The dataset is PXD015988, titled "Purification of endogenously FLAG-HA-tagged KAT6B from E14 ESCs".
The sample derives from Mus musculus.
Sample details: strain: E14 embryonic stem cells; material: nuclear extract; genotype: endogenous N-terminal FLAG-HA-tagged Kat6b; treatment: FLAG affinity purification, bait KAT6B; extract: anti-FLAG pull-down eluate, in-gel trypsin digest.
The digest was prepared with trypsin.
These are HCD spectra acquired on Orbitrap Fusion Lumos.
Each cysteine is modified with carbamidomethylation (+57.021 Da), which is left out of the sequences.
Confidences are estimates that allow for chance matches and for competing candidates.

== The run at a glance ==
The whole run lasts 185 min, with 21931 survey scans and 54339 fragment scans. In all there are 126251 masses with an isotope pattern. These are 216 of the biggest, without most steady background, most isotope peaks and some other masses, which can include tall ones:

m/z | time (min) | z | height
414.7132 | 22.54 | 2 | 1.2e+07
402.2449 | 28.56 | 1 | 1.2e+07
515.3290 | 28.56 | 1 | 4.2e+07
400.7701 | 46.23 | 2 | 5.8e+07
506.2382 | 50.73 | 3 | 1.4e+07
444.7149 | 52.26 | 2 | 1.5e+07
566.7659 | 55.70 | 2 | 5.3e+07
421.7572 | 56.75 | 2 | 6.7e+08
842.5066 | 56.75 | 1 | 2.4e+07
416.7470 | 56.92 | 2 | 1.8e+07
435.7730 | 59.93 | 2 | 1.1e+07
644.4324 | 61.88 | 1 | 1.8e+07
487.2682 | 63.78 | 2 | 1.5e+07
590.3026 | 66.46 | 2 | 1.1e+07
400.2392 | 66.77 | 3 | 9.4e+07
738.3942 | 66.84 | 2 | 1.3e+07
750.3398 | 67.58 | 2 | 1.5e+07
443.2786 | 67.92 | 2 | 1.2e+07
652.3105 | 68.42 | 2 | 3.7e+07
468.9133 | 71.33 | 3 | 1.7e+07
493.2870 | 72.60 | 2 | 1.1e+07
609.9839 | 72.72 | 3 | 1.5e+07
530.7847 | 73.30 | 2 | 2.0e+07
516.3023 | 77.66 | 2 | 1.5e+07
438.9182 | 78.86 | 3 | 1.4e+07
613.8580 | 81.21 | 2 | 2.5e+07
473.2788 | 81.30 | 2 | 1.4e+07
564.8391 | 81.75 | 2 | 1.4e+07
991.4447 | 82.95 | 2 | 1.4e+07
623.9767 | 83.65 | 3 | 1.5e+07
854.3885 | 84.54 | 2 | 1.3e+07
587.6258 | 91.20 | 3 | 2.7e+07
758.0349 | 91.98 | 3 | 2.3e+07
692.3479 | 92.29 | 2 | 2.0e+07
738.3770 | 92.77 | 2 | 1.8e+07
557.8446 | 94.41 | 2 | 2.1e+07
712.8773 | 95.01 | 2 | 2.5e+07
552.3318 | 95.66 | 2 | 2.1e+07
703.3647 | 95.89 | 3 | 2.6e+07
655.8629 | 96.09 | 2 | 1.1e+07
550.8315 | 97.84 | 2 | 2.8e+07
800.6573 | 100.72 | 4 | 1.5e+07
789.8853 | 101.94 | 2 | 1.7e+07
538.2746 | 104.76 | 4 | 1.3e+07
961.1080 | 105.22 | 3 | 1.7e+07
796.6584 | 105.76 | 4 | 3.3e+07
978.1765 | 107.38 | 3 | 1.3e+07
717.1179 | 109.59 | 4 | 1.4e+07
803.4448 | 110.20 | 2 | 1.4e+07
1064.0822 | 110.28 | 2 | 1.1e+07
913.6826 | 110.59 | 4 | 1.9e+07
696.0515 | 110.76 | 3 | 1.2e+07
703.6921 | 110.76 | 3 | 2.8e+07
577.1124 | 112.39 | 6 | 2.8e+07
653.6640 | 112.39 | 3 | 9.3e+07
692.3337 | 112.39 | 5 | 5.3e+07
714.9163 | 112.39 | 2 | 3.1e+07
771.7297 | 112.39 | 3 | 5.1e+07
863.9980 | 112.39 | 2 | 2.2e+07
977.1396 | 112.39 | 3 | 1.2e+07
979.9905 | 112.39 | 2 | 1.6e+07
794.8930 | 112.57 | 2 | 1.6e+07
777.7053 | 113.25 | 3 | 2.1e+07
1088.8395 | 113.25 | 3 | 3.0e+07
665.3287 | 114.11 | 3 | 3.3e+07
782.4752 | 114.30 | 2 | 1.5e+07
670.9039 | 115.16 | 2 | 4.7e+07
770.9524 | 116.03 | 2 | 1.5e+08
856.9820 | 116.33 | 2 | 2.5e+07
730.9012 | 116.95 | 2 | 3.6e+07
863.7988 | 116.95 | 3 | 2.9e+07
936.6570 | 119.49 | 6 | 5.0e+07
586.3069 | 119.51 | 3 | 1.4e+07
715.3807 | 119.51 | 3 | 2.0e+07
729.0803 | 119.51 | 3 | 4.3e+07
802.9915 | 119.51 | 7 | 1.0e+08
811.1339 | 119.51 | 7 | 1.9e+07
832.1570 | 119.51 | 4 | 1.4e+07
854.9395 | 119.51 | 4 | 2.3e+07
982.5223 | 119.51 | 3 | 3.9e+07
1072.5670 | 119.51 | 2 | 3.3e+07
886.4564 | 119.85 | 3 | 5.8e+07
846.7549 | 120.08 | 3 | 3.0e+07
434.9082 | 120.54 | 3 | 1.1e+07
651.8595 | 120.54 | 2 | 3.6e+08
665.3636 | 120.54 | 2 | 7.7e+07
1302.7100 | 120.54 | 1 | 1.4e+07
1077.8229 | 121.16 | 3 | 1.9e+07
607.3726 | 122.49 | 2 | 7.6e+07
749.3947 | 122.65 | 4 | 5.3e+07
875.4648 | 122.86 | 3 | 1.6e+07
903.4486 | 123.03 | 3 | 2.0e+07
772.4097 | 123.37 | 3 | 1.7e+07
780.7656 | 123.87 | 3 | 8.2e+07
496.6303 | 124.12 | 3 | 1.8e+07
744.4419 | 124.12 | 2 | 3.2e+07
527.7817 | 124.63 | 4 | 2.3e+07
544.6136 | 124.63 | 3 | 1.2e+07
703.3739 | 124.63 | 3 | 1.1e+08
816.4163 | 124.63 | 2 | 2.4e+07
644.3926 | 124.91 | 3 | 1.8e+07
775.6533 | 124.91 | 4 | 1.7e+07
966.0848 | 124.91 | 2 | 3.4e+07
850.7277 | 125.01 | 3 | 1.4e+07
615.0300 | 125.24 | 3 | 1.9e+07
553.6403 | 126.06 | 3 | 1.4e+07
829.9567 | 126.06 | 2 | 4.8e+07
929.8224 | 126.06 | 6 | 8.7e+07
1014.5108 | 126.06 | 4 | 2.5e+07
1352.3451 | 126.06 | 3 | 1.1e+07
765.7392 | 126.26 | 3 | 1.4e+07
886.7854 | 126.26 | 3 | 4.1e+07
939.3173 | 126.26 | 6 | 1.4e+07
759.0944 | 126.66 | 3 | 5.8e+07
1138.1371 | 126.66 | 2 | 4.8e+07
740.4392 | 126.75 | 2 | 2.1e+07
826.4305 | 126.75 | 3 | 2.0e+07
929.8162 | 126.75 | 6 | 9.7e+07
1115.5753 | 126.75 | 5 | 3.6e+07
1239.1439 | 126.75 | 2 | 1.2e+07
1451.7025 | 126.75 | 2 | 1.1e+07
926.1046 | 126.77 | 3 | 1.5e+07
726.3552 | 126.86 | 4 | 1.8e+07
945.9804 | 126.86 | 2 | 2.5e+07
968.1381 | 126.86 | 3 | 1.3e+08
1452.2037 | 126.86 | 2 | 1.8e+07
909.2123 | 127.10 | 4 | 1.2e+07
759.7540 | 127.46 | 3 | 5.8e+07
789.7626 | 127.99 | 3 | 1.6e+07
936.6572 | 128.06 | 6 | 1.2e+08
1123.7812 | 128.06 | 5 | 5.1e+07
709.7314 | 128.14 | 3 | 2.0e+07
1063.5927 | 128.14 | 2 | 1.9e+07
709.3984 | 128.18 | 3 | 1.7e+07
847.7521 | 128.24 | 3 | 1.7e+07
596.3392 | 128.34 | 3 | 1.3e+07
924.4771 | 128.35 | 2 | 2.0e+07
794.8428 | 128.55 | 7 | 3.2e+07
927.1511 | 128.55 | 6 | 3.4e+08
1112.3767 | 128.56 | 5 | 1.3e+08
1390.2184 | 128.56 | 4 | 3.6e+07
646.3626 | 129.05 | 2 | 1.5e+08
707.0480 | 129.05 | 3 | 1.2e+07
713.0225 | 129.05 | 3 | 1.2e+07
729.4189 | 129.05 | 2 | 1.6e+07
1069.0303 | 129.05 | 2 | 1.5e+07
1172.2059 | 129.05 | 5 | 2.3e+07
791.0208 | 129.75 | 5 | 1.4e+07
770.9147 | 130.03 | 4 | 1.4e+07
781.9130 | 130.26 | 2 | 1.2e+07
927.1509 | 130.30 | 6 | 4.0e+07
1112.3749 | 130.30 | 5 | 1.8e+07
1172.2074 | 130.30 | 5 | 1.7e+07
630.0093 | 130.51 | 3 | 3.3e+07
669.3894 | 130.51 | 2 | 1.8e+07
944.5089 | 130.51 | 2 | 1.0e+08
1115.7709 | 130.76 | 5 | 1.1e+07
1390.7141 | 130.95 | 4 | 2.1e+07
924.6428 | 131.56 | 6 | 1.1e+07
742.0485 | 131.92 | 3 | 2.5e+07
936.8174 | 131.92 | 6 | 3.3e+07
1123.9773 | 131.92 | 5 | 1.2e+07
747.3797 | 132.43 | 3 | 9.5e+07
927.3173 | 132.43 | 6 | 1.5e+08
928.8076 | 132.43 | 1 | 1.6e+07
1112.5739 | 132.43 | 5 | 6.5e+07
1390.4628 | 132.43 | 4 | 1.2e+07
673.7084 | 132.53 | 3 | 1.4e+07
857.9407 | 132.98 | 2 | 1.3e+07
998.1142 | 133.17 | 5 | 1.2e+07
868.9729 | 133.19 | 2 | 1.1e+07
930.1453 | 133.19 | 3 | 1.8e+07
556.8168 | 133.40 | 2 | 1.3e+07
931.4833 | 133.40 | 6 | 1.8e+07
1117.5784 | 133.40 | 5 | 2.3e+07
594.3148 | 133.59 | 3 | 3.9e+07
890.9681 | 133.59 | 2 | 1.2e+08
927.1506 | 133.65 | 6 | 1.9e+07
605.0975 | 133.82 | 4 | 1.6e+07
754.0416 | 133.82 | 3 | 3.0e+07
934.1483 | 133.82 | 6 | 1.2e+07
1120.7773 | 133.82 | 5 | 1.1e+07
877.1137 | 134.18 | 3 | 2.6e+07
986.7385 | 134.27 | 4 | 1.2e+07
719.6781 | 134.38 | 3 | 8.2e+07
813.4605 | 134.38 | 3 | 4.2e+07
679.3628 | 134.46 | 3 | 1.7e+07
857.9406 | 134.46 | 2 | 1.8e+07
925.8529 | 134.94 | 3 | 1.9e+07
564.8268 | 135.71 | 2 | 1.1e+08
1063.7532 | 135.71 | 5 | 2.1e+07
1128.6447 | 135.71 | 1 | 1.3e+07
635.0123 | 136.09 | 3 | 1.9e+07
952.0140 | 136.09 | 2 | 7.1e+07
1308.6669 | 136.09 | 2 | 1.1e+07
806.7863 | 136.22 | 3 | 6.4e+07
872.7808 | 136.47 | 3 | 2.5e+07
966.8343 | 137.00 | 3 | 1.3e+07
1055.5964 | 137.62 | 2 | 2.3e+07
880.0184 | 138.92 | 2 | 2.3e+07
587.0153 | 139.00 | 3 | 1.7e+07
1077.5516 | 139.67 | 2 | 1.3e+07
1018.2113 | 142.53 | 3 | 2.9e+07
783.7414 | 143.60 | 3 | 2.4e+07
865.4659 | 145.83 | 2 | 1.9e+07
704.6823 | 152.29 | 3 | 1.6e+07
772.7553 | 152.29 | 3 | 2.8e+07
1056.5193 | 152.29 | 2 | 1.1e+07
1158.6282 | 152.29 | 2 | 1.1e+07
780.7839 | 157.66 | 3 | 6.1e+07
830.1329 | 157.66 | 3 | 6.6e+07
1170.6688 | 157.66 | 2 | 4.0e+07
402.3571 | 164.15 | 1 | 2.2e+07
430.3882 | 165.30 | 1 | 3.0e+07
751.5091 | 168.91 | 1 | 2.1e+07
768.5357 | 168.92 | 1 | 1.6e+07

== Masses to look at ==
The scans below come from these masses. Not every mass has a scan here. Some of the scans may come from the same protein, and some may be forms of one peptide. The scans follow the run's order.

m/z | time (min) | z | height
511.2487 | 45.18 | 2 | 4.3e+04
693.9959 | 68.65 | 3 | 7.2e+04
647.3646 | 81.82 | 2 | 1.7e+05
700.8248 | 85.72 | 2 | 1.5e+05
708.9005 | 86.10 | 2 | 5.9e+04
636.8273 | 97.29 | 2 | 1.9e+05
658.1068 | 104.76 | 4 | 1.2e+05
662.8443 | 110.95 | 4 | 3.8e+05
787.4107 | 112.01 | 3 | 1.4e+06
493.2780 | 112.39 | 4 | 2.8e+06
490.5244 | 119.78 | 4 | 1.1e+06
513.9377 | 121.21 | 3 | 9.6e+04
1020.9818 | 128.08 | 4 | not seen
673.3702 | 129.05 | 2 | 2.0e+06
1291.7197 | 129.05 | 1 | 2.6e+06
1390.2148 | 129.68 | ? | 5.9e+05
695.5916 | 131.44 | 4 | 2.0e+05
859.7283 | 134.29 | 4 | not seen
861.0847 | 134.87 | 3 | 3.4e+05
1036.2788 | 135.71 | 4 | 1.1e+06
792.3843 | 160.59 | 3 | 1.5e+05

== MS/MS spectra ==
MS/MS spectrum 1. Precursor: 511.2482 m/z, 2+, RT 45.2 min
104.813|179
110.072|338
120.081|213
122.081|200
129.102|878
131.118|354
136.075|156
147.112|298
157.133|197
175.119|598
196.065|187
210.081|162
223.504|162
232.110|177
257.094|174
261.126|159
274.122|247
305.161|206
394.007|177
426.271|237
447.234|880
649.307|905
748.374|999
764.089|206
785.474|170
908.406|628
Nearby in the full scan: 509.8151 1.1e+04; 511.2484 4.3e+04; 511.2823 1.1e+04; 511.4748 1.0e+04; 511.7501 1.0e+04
Top candidate: ICVCNTVR
Est. probability: 99%
Source protein: Integrator complex subunit 8 (Ints8, Q80V86)
Fragment matches: y1 (175.119); b2 (274.122); y5 (649.307); y6 (748.374); y7 (908.406)

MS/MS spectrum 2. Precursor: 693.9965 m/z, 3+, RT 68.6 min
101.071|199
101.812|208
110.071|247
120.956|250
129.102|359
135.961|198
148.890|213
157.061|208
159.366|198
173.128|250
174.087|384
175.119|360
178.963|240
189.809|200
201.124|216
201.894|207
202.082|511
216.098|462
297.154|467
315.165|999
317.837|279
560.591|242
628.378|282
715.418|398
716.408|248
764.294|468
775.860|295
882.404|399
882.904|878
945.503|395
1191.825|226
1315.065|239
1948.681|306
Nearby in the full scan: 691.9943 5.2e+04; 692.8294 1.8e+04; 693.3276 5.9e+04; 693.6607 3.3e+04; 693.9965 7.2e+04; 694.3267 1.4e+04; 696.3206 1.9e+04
Top candidate: NSLSQVEDMETESPEVKR selected as M+2
Est. probability: 90%
Source protein: Bromodomain PHD finger transcription factor (Bptf, A2A654)
Fragment matches: imm(Q) (101.071); a2 (174.087); y1 (175.119); b2 (202.082); b3-18 (297.154); b3 (315.165); y5 (628.378); y6 (715.418); y15^2 (882.404); y15^2 13C (882.904); y8 (945.503)

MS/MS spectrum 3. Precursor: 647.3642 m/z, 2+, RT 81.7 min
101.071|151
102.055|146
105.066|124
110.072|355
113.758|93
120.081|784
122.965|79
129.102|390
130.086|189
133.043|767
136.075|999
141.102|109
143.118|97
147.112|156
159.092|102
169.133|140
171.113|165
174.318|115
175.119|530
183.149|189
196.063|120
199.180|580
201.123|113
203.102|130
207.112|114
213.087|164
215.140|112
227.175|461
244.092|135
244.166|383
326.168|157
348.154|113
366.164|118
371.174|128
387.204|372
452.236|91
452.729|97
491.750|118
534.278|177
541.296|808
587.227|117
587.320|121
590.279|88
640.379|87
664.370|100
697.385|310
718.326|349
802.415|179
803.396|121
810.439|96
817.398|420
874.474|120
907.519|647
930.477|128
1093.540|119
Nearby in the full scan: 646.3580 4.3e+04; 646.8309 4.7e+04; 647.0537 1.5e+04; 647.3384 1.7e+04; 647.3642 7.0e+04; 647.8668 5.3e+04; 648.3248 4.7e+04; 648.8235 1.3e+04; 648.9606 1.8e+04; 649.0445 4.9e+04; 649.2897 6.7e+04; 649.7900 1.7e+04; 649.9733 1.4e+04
Top candidate: IICPIGVPEAPK
Est. probability: 99%
Source protein: Bromodomain PHD finger transcription factor (Bptf, A2A654)
Fragment matches: imm(E) (102.055); y1-18 (129.102); y1-17 (130.086); imm(C(cam)) (133.043); y1 (147.112); a2 (199.180); b2 (227.175); y2 (244.166); internal VPE (326.168); internal ICP (371.174); b3 (387.204); y10^2 (534.278); y5 (541.296); y7 (697.385); y9 (907.519)

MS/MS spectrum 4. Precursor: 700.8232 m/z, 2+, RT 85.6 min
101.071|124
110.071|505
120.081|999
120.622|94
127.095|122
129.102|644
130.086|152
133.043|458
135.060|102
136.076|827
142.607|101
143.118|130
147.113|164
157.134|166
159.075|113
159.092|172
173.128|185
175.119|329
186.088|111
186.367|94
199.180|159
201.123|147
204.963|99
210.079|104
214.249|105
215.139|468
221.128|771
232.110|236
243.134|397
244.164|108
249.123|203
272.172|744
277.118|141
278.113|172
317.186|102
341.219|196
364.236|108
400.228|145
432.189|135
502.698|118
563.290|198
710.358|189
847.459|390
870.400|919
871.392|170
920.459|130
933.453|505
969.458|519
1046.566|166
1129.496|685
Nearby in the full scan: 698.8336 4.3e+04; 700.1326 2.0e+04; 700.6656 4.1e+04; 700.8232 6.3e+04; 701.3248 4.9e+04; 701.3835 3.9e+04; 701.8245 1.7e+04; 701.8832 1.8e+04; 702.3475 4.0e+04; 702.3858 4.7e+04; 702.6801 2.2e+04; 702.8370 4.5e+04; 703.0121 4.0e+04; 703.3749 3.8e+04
Top candidate: TGICVCFYQPR
Est. probability: 99%
Source protein: ATP-dependent RNA helicase DDX50 (Ddx50, Q99MJ9)
Fragment matches: imm(Q) (101.071); imm(F) (120.081); imm(C(cam)) (133.043); imm(Y) (136.076); b2 (159.075); y1 (175.119); a3 (244.164); y2 (272.172); y3 (400.228); b4 (432.189); y4 (563.290); y5 (710.358); y6 (870.400); y7 (969.458)

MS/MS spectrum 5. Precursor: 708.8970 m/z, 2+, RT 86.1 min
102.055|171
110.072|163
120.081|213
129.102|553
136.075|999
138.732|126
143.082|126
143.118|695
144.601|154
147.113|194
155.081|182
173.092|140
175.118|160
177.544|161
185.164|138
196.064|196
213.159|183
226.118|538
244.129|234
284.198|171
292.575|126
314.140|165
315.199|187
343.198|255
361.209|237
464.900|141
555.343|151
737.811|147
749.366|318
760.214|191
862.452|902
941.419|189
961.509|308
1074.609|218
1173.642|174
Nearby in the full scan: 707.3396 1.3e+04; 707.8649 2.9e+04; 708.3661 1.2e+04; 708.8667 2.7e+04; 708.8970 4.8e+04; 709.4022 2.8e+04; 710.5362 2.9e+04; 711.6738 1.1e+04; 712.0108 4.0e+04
Top candidate: ATAVLVIASTEVDK
Est. probability: 99%
Source protein: Eukaryotic translation initiation factor 2A (Eif2a, Q8BJW6)
Fragment matches: imm(E) (102.055); y1-18 (129.102); y1 (147.113); b2-18 (155.081); b2 (173.092); b3-18 (226.118); b3 (244.129); internal AVL (284.198); b4 (343.198); y3 (361.209); b6 (555.343); y7 (749.366); y8 (862.452); y9 (961.509); y10 (1074.609)

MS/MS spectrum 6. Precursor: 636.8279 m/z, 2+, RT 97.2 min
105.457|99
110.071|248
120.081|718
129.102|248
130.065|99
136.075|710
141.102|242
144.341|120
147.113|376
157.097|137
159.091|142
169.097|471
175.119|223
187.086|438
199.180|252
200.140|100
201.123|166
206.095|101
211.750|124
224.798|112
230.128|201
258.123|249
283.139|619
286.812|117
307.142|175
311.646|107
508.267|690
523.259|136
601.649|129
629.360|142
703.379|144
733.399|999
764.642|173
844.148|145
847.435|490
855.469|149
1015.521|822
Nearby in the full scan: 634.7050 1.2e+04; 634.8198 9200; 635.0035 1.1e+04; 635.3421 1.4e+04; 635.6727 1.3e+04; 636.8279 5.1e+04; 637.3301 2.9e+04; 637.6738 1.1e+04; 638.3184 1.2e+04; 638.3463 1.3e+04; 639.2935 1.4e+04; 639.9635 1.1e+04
Top candidate: AWPANPLGFGSR
Est. probability: 90%
Source protein: Zinc finger and SCAN domain-containing protein 10 (Zscan10, Q3URR7)
Fragment matches: imm(F) (120.081); internal PA-28 (141.102); imm(W) (159.091); internal PA (169.097); y1 (175.119); a2 (230.128); b2 (258.123); internal PAN (283.139); y10^2 (508.267); y5 (523.259); y7 (733.399); y8 (847.435); y10 (1015.521)

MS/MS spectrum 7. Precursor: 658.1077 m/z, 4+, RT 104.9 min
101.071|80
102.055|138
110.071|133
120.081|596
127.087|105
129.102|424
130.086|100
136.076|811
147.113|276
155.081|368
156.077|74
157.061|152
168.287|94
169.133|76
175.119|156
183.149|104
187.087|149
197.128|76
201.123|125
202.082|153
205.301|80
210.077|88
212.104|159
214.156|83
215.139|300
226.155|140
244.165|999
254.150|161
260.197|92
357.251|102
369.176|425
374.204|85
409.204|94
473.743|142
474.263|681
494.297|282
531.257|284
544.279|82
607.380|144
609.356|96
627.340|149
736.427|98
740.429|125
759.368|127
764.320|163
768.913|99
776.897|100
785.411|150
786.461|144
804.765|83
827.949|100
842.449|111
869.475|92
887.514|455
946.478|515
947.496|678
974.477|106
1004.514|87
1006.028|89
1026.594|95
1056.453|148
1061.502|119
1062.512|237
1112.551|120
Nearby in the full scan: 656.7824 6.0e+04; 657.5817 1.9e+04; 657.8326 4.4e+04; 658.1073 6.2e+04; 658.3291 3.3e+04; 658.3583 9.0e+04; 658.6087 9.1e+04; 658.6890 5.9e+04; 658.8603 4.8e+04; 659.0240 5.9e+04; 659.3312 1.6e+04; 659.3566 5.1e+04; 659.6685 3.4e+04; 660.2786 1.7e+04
Top candidate: LRELDLEENKLESLPNEIAYLK
Est. probability: 99%
Source protein: Leucine-rich repeat protein SHOC-2 (Shoc2, O88520)
Fragment matches: imm(E) (102.055); b2-17^2 (127.087); y1-18 (129.102); y1-17 (130.086); imm(Y) (136.076); y1 (147.113); y2 (260.197); y8^2 (474.263); y4 (494.297); y5 (607.380); b5 (627.340); y6 (736.427); b6 (740.429); b13-17^2 (776.897); b13^2 (785.411); b7 (869.475); b16^2 (947.496); b9 (1112.551)

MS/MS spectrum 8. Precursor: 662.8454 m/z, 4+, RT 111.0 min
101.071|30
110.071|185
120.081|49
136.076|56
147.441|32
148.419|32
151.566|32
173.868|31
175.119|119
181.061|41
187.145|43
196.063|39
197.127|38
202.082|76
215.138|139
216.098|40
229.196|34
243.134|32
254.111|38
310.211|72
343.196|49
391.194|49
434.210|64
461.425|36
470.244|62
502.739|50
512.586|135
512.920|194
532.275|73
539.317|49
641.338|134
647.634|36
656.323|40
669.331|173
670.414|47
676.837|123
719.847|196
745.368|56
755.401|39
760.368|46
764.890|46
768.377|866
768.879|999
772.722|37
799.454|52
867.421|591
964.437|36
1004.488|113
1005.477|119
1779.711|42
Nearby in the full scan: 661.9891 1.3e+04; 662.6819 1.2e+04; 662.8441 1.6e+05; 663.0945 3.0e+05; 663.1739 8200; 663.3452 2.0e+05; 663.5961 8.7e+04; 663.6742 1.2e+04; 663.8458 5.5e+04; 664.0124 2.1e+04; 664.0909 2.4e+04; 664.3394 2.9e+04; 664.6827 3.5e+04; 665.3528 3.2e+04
Top candidate: LTITQLESNIPSSFLHPNWASHR
Est. probability: 90%
Source protein: Bromodomain PHD finger transcription factor (Bptf, A2A654)
Fragment matches: imm(Q) (101.071); imm(H) (110.071); imm(F) (120.081); y1 (175.119); a2 (187.145); b2-18 (197.127); internal SN (202.082); b2 (215.138); internal LE (243.134); b3-18 (310.211); internal ITQ (343.196); y7^2 (434.210); y4 (470.244); y8^2 (502.739); y13^3 (512.586); y13^3 13C (512.920); internal PSSFL (532.275); b5-18 (539.317); y5 (656.323); internal PSSFLH (669.331); b6 (670.414); y12^2 (719.847); y13^2 (768.377); y13^2 13C (768.879); b7 (799.454); y7 (867.421); y8 (1004.488)

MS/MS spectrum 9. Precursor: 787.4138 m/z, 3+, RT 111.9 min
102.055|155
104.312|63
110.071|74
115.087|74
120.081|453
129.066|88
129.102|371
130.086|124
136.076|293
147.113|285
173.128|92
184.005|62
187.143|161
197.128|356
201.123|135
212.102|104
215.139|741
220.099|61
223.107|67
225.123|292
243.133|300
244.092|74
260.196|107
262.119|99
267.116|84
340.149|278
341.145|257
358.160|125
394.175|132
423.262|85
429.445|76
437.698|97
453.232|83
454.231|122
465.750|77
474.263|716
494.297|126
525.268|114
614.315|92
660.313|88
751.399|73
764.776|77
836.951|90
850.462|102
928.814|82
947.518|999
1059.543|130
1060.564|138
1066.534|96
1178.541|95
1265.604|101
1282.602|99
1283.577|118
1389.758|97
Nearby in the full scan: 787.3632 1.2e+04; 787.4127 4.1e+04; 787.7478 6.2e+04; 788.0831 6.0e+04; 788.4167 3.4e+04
Against scan 7, the neutral mass is about 269.18 Da lighter. Shared peaks include scan 7's y1, y2, y4 and y8^2. Moved by the same mass: scan 7's b5 to 358.160 (b3 here).
Top candidate: ELDLEENKLESLPNEIAYLK
Est. probability: 90%
Source protein: Leucine-rich repeat protein SHOC-2 (Shoc2, O88520)
Fragment matches: a1 (102.055); y1-18 (129.102); y1-17 (130.086); imm(Y) (136.076); y1 (147.113); internal SL-28 (173.128); internal SL (201.123); internal PN (212.102); a2 (215.139); b2-18 (225.123); b2 (243.133); internal EN (244.092); y2 (260.196); b3-18 (340.149); internal PNE (341.145); b3 (358.160); y3 (423.262); b4-18 (453.232); internal LPNE (454.231); y8-17^2 (465.750); y8^2 (474.263); y4 (494.297); internal PNEIA (525.268); y7 (850.462); y8 (947.518); y18^2 (1059.543); b9-18 (1066.534); b11-18 (1282.602); y12 (1389.758)

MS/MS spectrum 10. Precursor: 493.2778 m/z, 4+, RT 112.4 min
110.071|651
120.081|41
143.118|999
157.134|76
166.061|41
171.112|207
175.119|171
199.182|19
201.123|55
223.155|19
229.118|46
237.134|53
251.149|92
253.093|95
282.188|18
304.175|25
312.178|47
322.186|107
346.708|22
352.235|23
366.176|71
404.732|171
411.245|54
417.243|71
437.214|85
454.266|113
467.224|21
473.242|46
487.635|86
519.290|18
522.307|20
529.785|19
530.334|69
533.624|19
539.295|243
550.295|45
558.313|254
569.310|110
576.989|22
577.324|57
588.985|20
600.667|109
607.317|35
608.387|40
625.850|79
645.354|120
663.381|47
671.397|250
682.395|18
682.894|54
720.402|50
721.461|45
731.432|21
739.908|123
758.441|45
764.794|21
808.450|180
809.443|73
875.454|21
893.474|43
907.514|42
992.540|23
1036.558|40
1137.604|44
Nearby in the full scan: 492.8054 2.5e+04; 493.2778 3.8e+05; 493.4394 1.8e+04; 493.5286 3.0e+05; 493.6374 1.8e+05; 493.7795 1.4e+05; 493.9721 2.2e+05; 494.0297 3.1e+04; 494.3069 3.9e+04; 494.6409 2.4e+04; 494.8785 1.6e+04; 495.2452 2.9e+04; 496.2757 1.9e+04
Top candidate: GLALHDILTEVHLFVHR
Est. probability: 99%
Source protein: Replication factor C subunit 5 (Rfc5, Q9D0F6)
Fragment matches: imm(H) (110.071); imm(F) (120.081); a2 (143.118); b2 (171.112); y1 (175.119); internal DI-28 (201.123); internal LH-28 (223.155); internal DI (229.118); internal VH (237.134); internal LH (251.149); internal HD (253.093); y2 (312.178); internal ALH (322.186); internal LHD (366.176); y6^2 (404.732); y3 (411.245); b8^2 (417.243); internal ALHD (437.214); y7^2 (454.266); internal TEVH (467.224); y13^3 (539.295); y4 (558.313); y9^2 (569.310); y14^3 (576.989); y15^3 (600.667); b6 (607.317); y10^2 (625.850); y5 (671.397); y11^2 (682.395); b7 (720.402); y12^2 (739.908); y6 (808.450); y7 (907.514); y8 (1036.558); y9 (1137.604)

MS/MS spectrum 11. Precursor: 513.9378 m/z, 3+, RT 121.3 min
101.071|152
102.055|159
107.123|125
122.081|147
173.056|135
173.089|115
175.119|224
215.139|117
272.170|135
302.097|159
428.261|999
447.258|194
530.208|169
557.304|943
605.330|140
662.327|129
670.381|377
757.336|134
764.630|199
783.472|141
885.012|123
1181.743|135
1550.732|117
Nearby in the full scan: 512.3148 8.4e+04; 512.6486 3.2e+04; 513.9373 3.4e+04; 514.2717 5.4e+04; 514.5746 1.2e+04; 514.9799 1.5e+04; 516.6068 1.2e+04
Top candidate: DGEEVVQLLEGVPR
Est. probability: 99%
Source protein: Zinc finger and SCAN domain-containing protein 10 (Zscan10, Q3URR7)
Fragment matches: imm(Q) (101.071); imm(E) (102.055); b2 (173.056); y1 (175.119); y2 (272.170); b3 (302.097); y4 (428.261); y8-18^2 (447.258); b5 (530.208); y5 (557.304); y6 (670.381); b7 (757.336); y7 (783.472)

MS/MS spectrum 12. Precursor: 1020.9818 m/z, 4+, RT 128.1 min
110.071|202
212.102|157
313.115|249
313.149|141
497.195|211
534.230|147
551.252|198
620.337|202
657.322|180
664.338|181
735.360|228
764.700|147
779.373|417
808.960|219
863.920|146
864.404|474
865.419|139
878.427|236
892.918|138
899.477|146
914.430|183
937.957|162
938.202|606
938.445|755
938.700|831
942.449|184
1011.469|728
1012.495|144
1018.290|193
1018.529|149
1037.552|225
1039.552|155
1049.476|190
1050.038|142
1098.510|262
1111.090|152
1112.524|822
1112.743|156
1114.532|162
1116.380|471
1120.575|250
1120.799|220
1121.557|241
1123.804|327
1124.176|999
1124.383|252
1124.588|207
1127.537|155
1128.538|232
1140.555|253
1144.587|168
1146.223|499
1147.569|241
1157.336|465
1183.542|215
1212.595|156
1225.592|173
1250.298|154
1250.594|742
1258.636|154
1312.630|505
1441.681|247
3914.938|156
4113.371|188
Top candidate: ESNPSQGPSWLEENSRDQELAAVLESLTFEDTSEKR selected as M+2
Est. probability: 80%
Other candidates: ESNPSQGPSWLEEN[Deamidated]SRDQELAAVLESLTFEDTSEKR selected as M+1, probability 5%
A deamidated peptide is hard to tell from a heavier isotope of the unmodified one.
Source protein: Zinc finger and SCAN domain-containing protein 10 (Zscan10, Q3URR7)
Fragment matches (top candidate): b3-18 (313.115); internal PSQ (313.149); b5-18 (497.195); y5 (620.337); y6 (735.360); y7 (864.404); y33^4 (937.957); y33^4 13C (938.202); y33^4 13C2 (938.445); y33^4 13C3 (938.700); y8 (1011.469); y9 (1112.524); y30^3 (1146.223); b11 (1183.542); y10 (1225.592); y11 (1312.630); y12 (1441.681)

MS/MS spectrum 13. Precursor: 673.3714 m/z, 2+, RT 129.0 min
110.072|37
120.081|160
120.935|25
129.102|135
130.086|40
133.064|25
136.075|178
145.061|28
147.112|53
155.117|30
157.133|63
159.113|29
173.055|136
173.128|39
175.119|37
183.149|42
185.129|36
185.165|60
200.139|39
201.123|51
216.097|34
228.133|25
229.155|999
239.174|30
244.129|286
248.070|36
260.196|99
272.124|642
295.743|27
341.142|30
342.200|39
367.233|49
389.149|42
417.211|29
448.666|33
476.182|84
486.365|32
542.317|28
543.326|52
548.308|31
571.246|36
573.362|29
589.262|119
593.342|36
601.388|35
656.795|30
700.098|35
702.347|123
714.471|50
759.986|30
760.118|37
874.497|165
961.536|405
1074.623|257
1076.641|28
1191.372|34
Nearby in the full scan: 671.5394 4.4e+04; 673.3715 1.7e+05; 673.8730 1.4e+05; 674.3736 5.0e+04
Top candidate: DGVISCLDLILK
Est. probability: 99%
Source protein: Cytoskeleton-associated protein 5 (Ckap5, A2AGT5)
Fragment matches: y1-18 (129.102); y1-17 (130.086); a2 (145.061); y1 (147.112); b2 (173.055); internal IS-28 (173.128); internal IS (201.123); a3 (244.129); internal SC (248.070); y2 (260.196); b3 (272.124); internal LDL (342.200); internal CLD (389.149); internal SCLD (476.182); y4 (486.365); y5 (601.388); y6 (714.471); y7 (874.497); y8 (961.536); y9 (1074.623)

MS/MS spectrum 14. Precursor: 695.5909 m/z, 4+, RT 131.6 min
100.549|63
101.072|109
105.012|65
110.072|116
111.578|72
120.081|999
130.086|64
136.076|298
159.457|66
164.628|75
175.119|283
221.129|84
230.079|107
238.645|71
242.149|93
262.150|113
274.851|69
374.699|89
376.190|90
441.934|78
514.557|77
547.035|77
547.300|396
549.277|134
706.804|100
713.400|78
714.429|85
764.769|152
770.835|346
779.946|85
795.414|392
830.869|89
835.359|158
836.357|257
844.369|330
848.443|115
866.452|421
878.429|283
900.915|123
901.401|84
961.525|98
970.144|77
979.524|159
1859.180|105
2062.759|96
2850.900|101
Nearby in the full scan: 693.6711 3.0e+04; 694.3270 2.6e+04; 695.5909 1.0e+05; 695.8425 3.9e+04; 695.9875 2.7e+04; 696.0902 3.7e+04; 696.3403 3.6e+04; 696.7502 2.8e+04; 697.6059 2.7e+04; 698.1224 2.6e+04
Top candidate: QEDKAEAMSGHIDQFLIATFMQLR
Est. probability: 90%
Source protein: Cytoskeleton-associated protein 5 (Ckap5, A2AGT5)
Fragment matches: a1 (101.072); imm(H) (110.072); imm(F) (120.081); y1 (175.119); internal QL (242.149); y4 (547.300); b13^2 (706.804); b14^2 (770.835); y6 (795.414); b15-18^2 (835.359); b15^2 (844.369); y7-18 (848.443); y7 (866.452); b16^2 (900.915); y8-18 (961.525)

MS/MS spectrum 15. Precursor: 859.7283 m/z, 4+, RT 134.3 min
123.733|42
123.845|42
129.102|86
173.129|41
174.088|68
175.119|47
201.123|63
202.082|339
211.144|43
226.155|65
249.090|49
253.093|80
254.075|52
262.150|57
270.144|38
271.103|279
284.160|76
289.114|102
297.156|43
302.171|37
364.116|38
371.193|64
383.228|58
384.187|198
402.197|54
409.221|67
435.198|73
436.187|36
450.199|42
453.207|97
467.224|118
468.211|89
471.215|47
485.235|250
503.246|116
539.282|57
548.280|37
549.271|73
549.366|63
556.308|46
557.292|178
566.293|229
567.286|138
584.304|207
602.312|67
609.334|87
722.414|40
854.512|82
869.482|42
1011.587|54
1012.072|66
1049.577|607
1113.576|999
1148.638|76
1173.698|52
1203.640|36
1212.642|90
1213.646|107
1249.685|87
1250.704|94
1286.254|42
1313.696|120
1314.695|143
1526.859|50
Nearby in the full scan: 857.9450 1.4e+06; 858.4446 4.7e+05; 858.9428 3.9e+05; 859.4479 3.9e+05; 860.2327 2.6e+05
Top candidate: M[Oxidation]TDLTSSIPKPLLPVGN[Deamidated]KPLIWYPLNLLER
Est. probability: 55%
Source protein: Translation initiation factor eIF2B subunit gamma (Eif2b3, B1AUN2), if the peptide is right
Fragment matches: y1 (175.119); b2 (249.090); b3 (364.116); y7 (854.512); y17^2 (1012.072); y20^2 (1173.698); y9 (1203.640); y22^2 (1286.254); y12 (1526.859)

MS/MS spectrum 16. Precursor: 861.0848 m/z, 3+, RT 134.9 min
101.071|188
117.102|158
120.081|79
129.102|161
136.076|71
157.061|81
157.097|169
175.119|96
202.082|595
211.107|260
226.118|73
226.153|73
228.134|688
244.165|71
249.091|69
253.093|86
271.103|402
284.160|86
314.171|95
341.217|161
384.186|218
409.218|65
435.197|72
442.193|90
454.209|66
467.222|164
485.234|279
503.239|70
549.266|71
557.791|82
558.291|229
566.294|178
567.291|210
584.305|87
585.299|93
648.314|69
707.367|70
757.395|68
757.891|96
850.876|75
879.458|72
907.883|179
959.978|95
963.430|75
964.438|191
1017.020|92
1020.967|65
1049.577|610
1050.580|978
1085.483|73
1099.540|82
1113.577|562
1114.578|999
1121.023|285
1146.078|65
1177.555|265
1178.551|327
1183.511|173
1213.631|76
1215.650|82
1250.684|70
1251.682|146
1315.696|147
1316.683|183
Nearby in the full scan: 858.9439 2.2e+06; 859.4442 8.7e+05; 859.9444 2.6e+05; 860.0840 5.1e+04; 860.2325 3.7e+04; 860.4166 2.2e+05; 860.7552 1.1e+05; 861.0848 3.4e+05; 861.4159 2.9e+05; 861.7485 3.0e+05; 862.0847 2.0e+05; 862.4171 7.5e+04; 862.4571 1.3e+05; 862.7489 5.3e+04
Top candidate: VQLAELIDCLDKGYWEAELCR
Est. probability: 99%
Source protein: Bromodomain PHD finger transcription factor (Bptf, A2A654)
Fragment matches: imm(Q) (101.071); imm(Y) (136.076); y1 (175.119); b2-17 (211.107); b2 (228.134); internal LAE (314.171); b3 (341.217); y5 (648.314); y14^2 (907.883); y7 (963.430); y15^2 (964.438); y16^2 (1020.967); y17^2 (1085.483); y18^2 (1121.023); y19^2 (1177.555); y9 (1183.511)

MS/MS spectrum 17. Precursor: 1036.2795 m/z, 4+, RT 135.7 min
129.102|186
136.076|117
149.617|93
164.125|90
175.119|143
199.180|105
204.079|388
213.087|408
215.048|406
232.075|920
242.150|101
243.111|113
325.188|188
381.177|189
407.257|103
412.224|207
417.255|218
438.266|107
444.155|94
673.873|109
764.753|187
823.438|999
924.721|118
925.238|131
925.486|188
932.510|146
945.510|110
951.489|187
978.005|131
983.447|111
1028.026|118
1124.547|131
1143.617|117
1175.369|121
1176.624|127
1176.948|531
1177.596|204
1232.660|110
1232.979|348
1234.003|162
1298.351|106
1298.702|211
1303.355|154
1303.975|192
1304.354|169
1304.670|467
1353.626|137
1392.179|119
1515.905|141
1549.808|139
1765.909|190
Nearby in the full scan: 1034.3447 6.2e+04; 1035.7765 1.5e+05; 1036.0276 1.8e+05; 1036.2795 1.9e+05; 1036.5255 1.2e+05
Top candidate: ACPDPAPVQLIVQFLEQASKPSVNEQNQVQPPPDNKR selected as M+3
Est. probability: 50%
Source protein: Integrator complex subunit 8 (Ints8, Q80V86), if the peptide is right
Fragment matches: y1 (175.119); a2 (204.079); b2 (232.075); internal PVQ (325.188); internal PDPA (381.177); y7^2 (412.224); y3 (417.255); b4 (444.155); y7 (823.438); y8 (951.489); y31^3 (1176.624); y31^3 13C (1176.948); y33^3 (1232.660); y35^3 (1303.355)

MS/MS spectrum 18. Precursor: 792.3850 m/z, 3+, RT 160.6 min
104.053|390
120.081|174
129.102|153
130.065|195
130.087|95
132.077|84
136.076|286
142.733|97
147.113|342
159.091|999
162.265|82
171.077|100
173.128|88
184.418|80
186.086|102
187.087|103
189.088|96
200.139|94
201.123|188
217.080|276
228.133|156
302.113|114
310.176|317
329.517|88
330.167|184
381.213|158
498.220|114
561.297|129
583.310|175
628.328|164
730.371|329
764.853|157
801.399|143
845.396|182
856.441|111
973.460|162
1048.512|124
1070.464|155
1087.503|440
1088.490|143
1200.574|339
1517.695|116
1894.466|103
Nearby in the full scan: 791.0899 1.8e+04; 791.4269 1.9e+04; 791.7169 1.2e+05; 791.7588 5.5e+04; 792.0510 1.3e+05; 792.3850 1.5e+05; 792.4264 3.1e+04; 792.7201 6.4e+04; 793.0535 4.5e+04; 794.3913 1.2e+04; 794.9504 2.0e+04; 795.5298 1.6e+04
Top candidate: TDIANILDWMLNQDFTTAYK selected as M+2
Est. probability: 99%
Source protein: Replication factor C subunit 5 (Rfc5, Q9D0F6)
Fragment matches: imm(M) (104.053); imm(F) (120.081); y1-18 (129.102); y1-17 (130.087); imm(Y) (136.076); y1 (147.113); imm(W) (159.091); internal AN (186.086); a2 (189.088); internal NI-28 (200.139); b2 (217.080); internal NI (228.133); internal DW (302.113); y2 (310.176); b3 (330.167); y3 (381.213); b5-17 (498.220); y5 (583.310); b6 (628.328); y6 (730.371); y7 (845.396); b8 (856.441); y8 (973.460); y9-17 (1070.464); y9 (1087.503); y10 (1200.574); y12 (1517.695)

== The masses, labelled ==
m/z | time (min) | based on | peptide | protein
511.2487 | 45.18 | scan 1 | ICVCNTVR | Ints8
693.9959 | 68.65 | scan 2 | NSLSQVEDMETESPEVKR selected as M+2 | Bptf
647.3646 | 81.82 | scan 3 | IICPIGVPEAPK | Bptf
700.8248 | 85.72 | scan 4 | TGICVCFYQPR | Ddx50
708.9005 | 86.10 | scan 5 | ATAVLVIASTEVDK | Eif2a
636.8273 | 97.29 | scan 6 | AWPANPLGFGSR | Zscan10
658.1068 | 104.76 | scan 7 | LRELDLEENKLESLPNEIAYLK | Shoc2
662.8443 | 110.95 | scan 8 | LTITQLESNIPSSFLHPNWASHR | Bptf
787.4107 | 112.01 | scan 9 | ELDLEENKLESLPNEIAYLK | Shoc2
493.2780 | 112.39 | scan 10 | GLALHDILTEVHLFVHR | Rfc5
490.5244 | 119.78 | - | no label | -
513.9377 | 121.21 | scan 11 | DGEEVVQLLEGVPR | Zscan10
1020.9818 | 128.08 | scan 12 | ESNPSQGPSWLEENSRDQELAAVLESLTFEDTSEKR selected as M+2 (uncertain) | Zscan10
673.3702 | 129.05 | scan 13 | DGVISCLDLILK | Ckap5
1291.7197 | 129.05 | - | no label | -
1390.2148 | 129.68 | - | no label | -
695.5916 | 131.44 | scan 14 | QEDKAEAMSGHIDQFLIATFMQLR | Ckap5
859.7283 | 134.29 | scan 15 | M[Oxidation]TDLTSSIPKPLLPVGN[Deamidated]KPLIWYPLNLLER (uncertain) | Eif2b3, if the peptide is right
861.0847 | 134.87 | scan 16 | VQLAELIDCLDKGYWEAELCR | Bptf
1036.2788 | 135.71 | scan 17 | ACPDPAPVQLIVQFLEQASKPSVNEQNQVQPPPDNKR selected as M+3 (only a guess) | Ints8, if the peptide is right
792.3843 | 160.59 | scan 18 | TDIANILDWMLNQDFTTAYK selected as M+2 | Rfc5

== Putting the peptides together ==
- Scans 2, 3, 8 and 16: 4 peptides of Bromodomain PHD finger transcription factor (Bptf, A2A654). These scans cover residues 510-530, 920-942, 1653-1670 and 1968-1979 of its 3036 residues.
- Scans 6, 11 and 12: 3 peptides of Zinc finger and SCAN domain-containing protein 10 (Zscan10, Q3URR7). These scans cover residues 110-123 and 218-265 of its 782 residues.
- Scans 7 and 9: 2 peptides of Leucine-rich repeat protein SHOC-2 (Shoc2, O88520). These scans cover residues 450-471 of its 582 residues.
- Scans 10 and 18: 2 peptides of Replication factor C subunit 5 (Rfc5, Q9D0F6). These scans cover residues 244-263 and 273-289 of its 339 residues.
- Scans 13 and 14: 2 peptides of Cytoskeleton-associated protein 5 (Ckap5, A2AGT5). These scans cover residues 1236-1247 and 1570-1593 of its 2032 residues.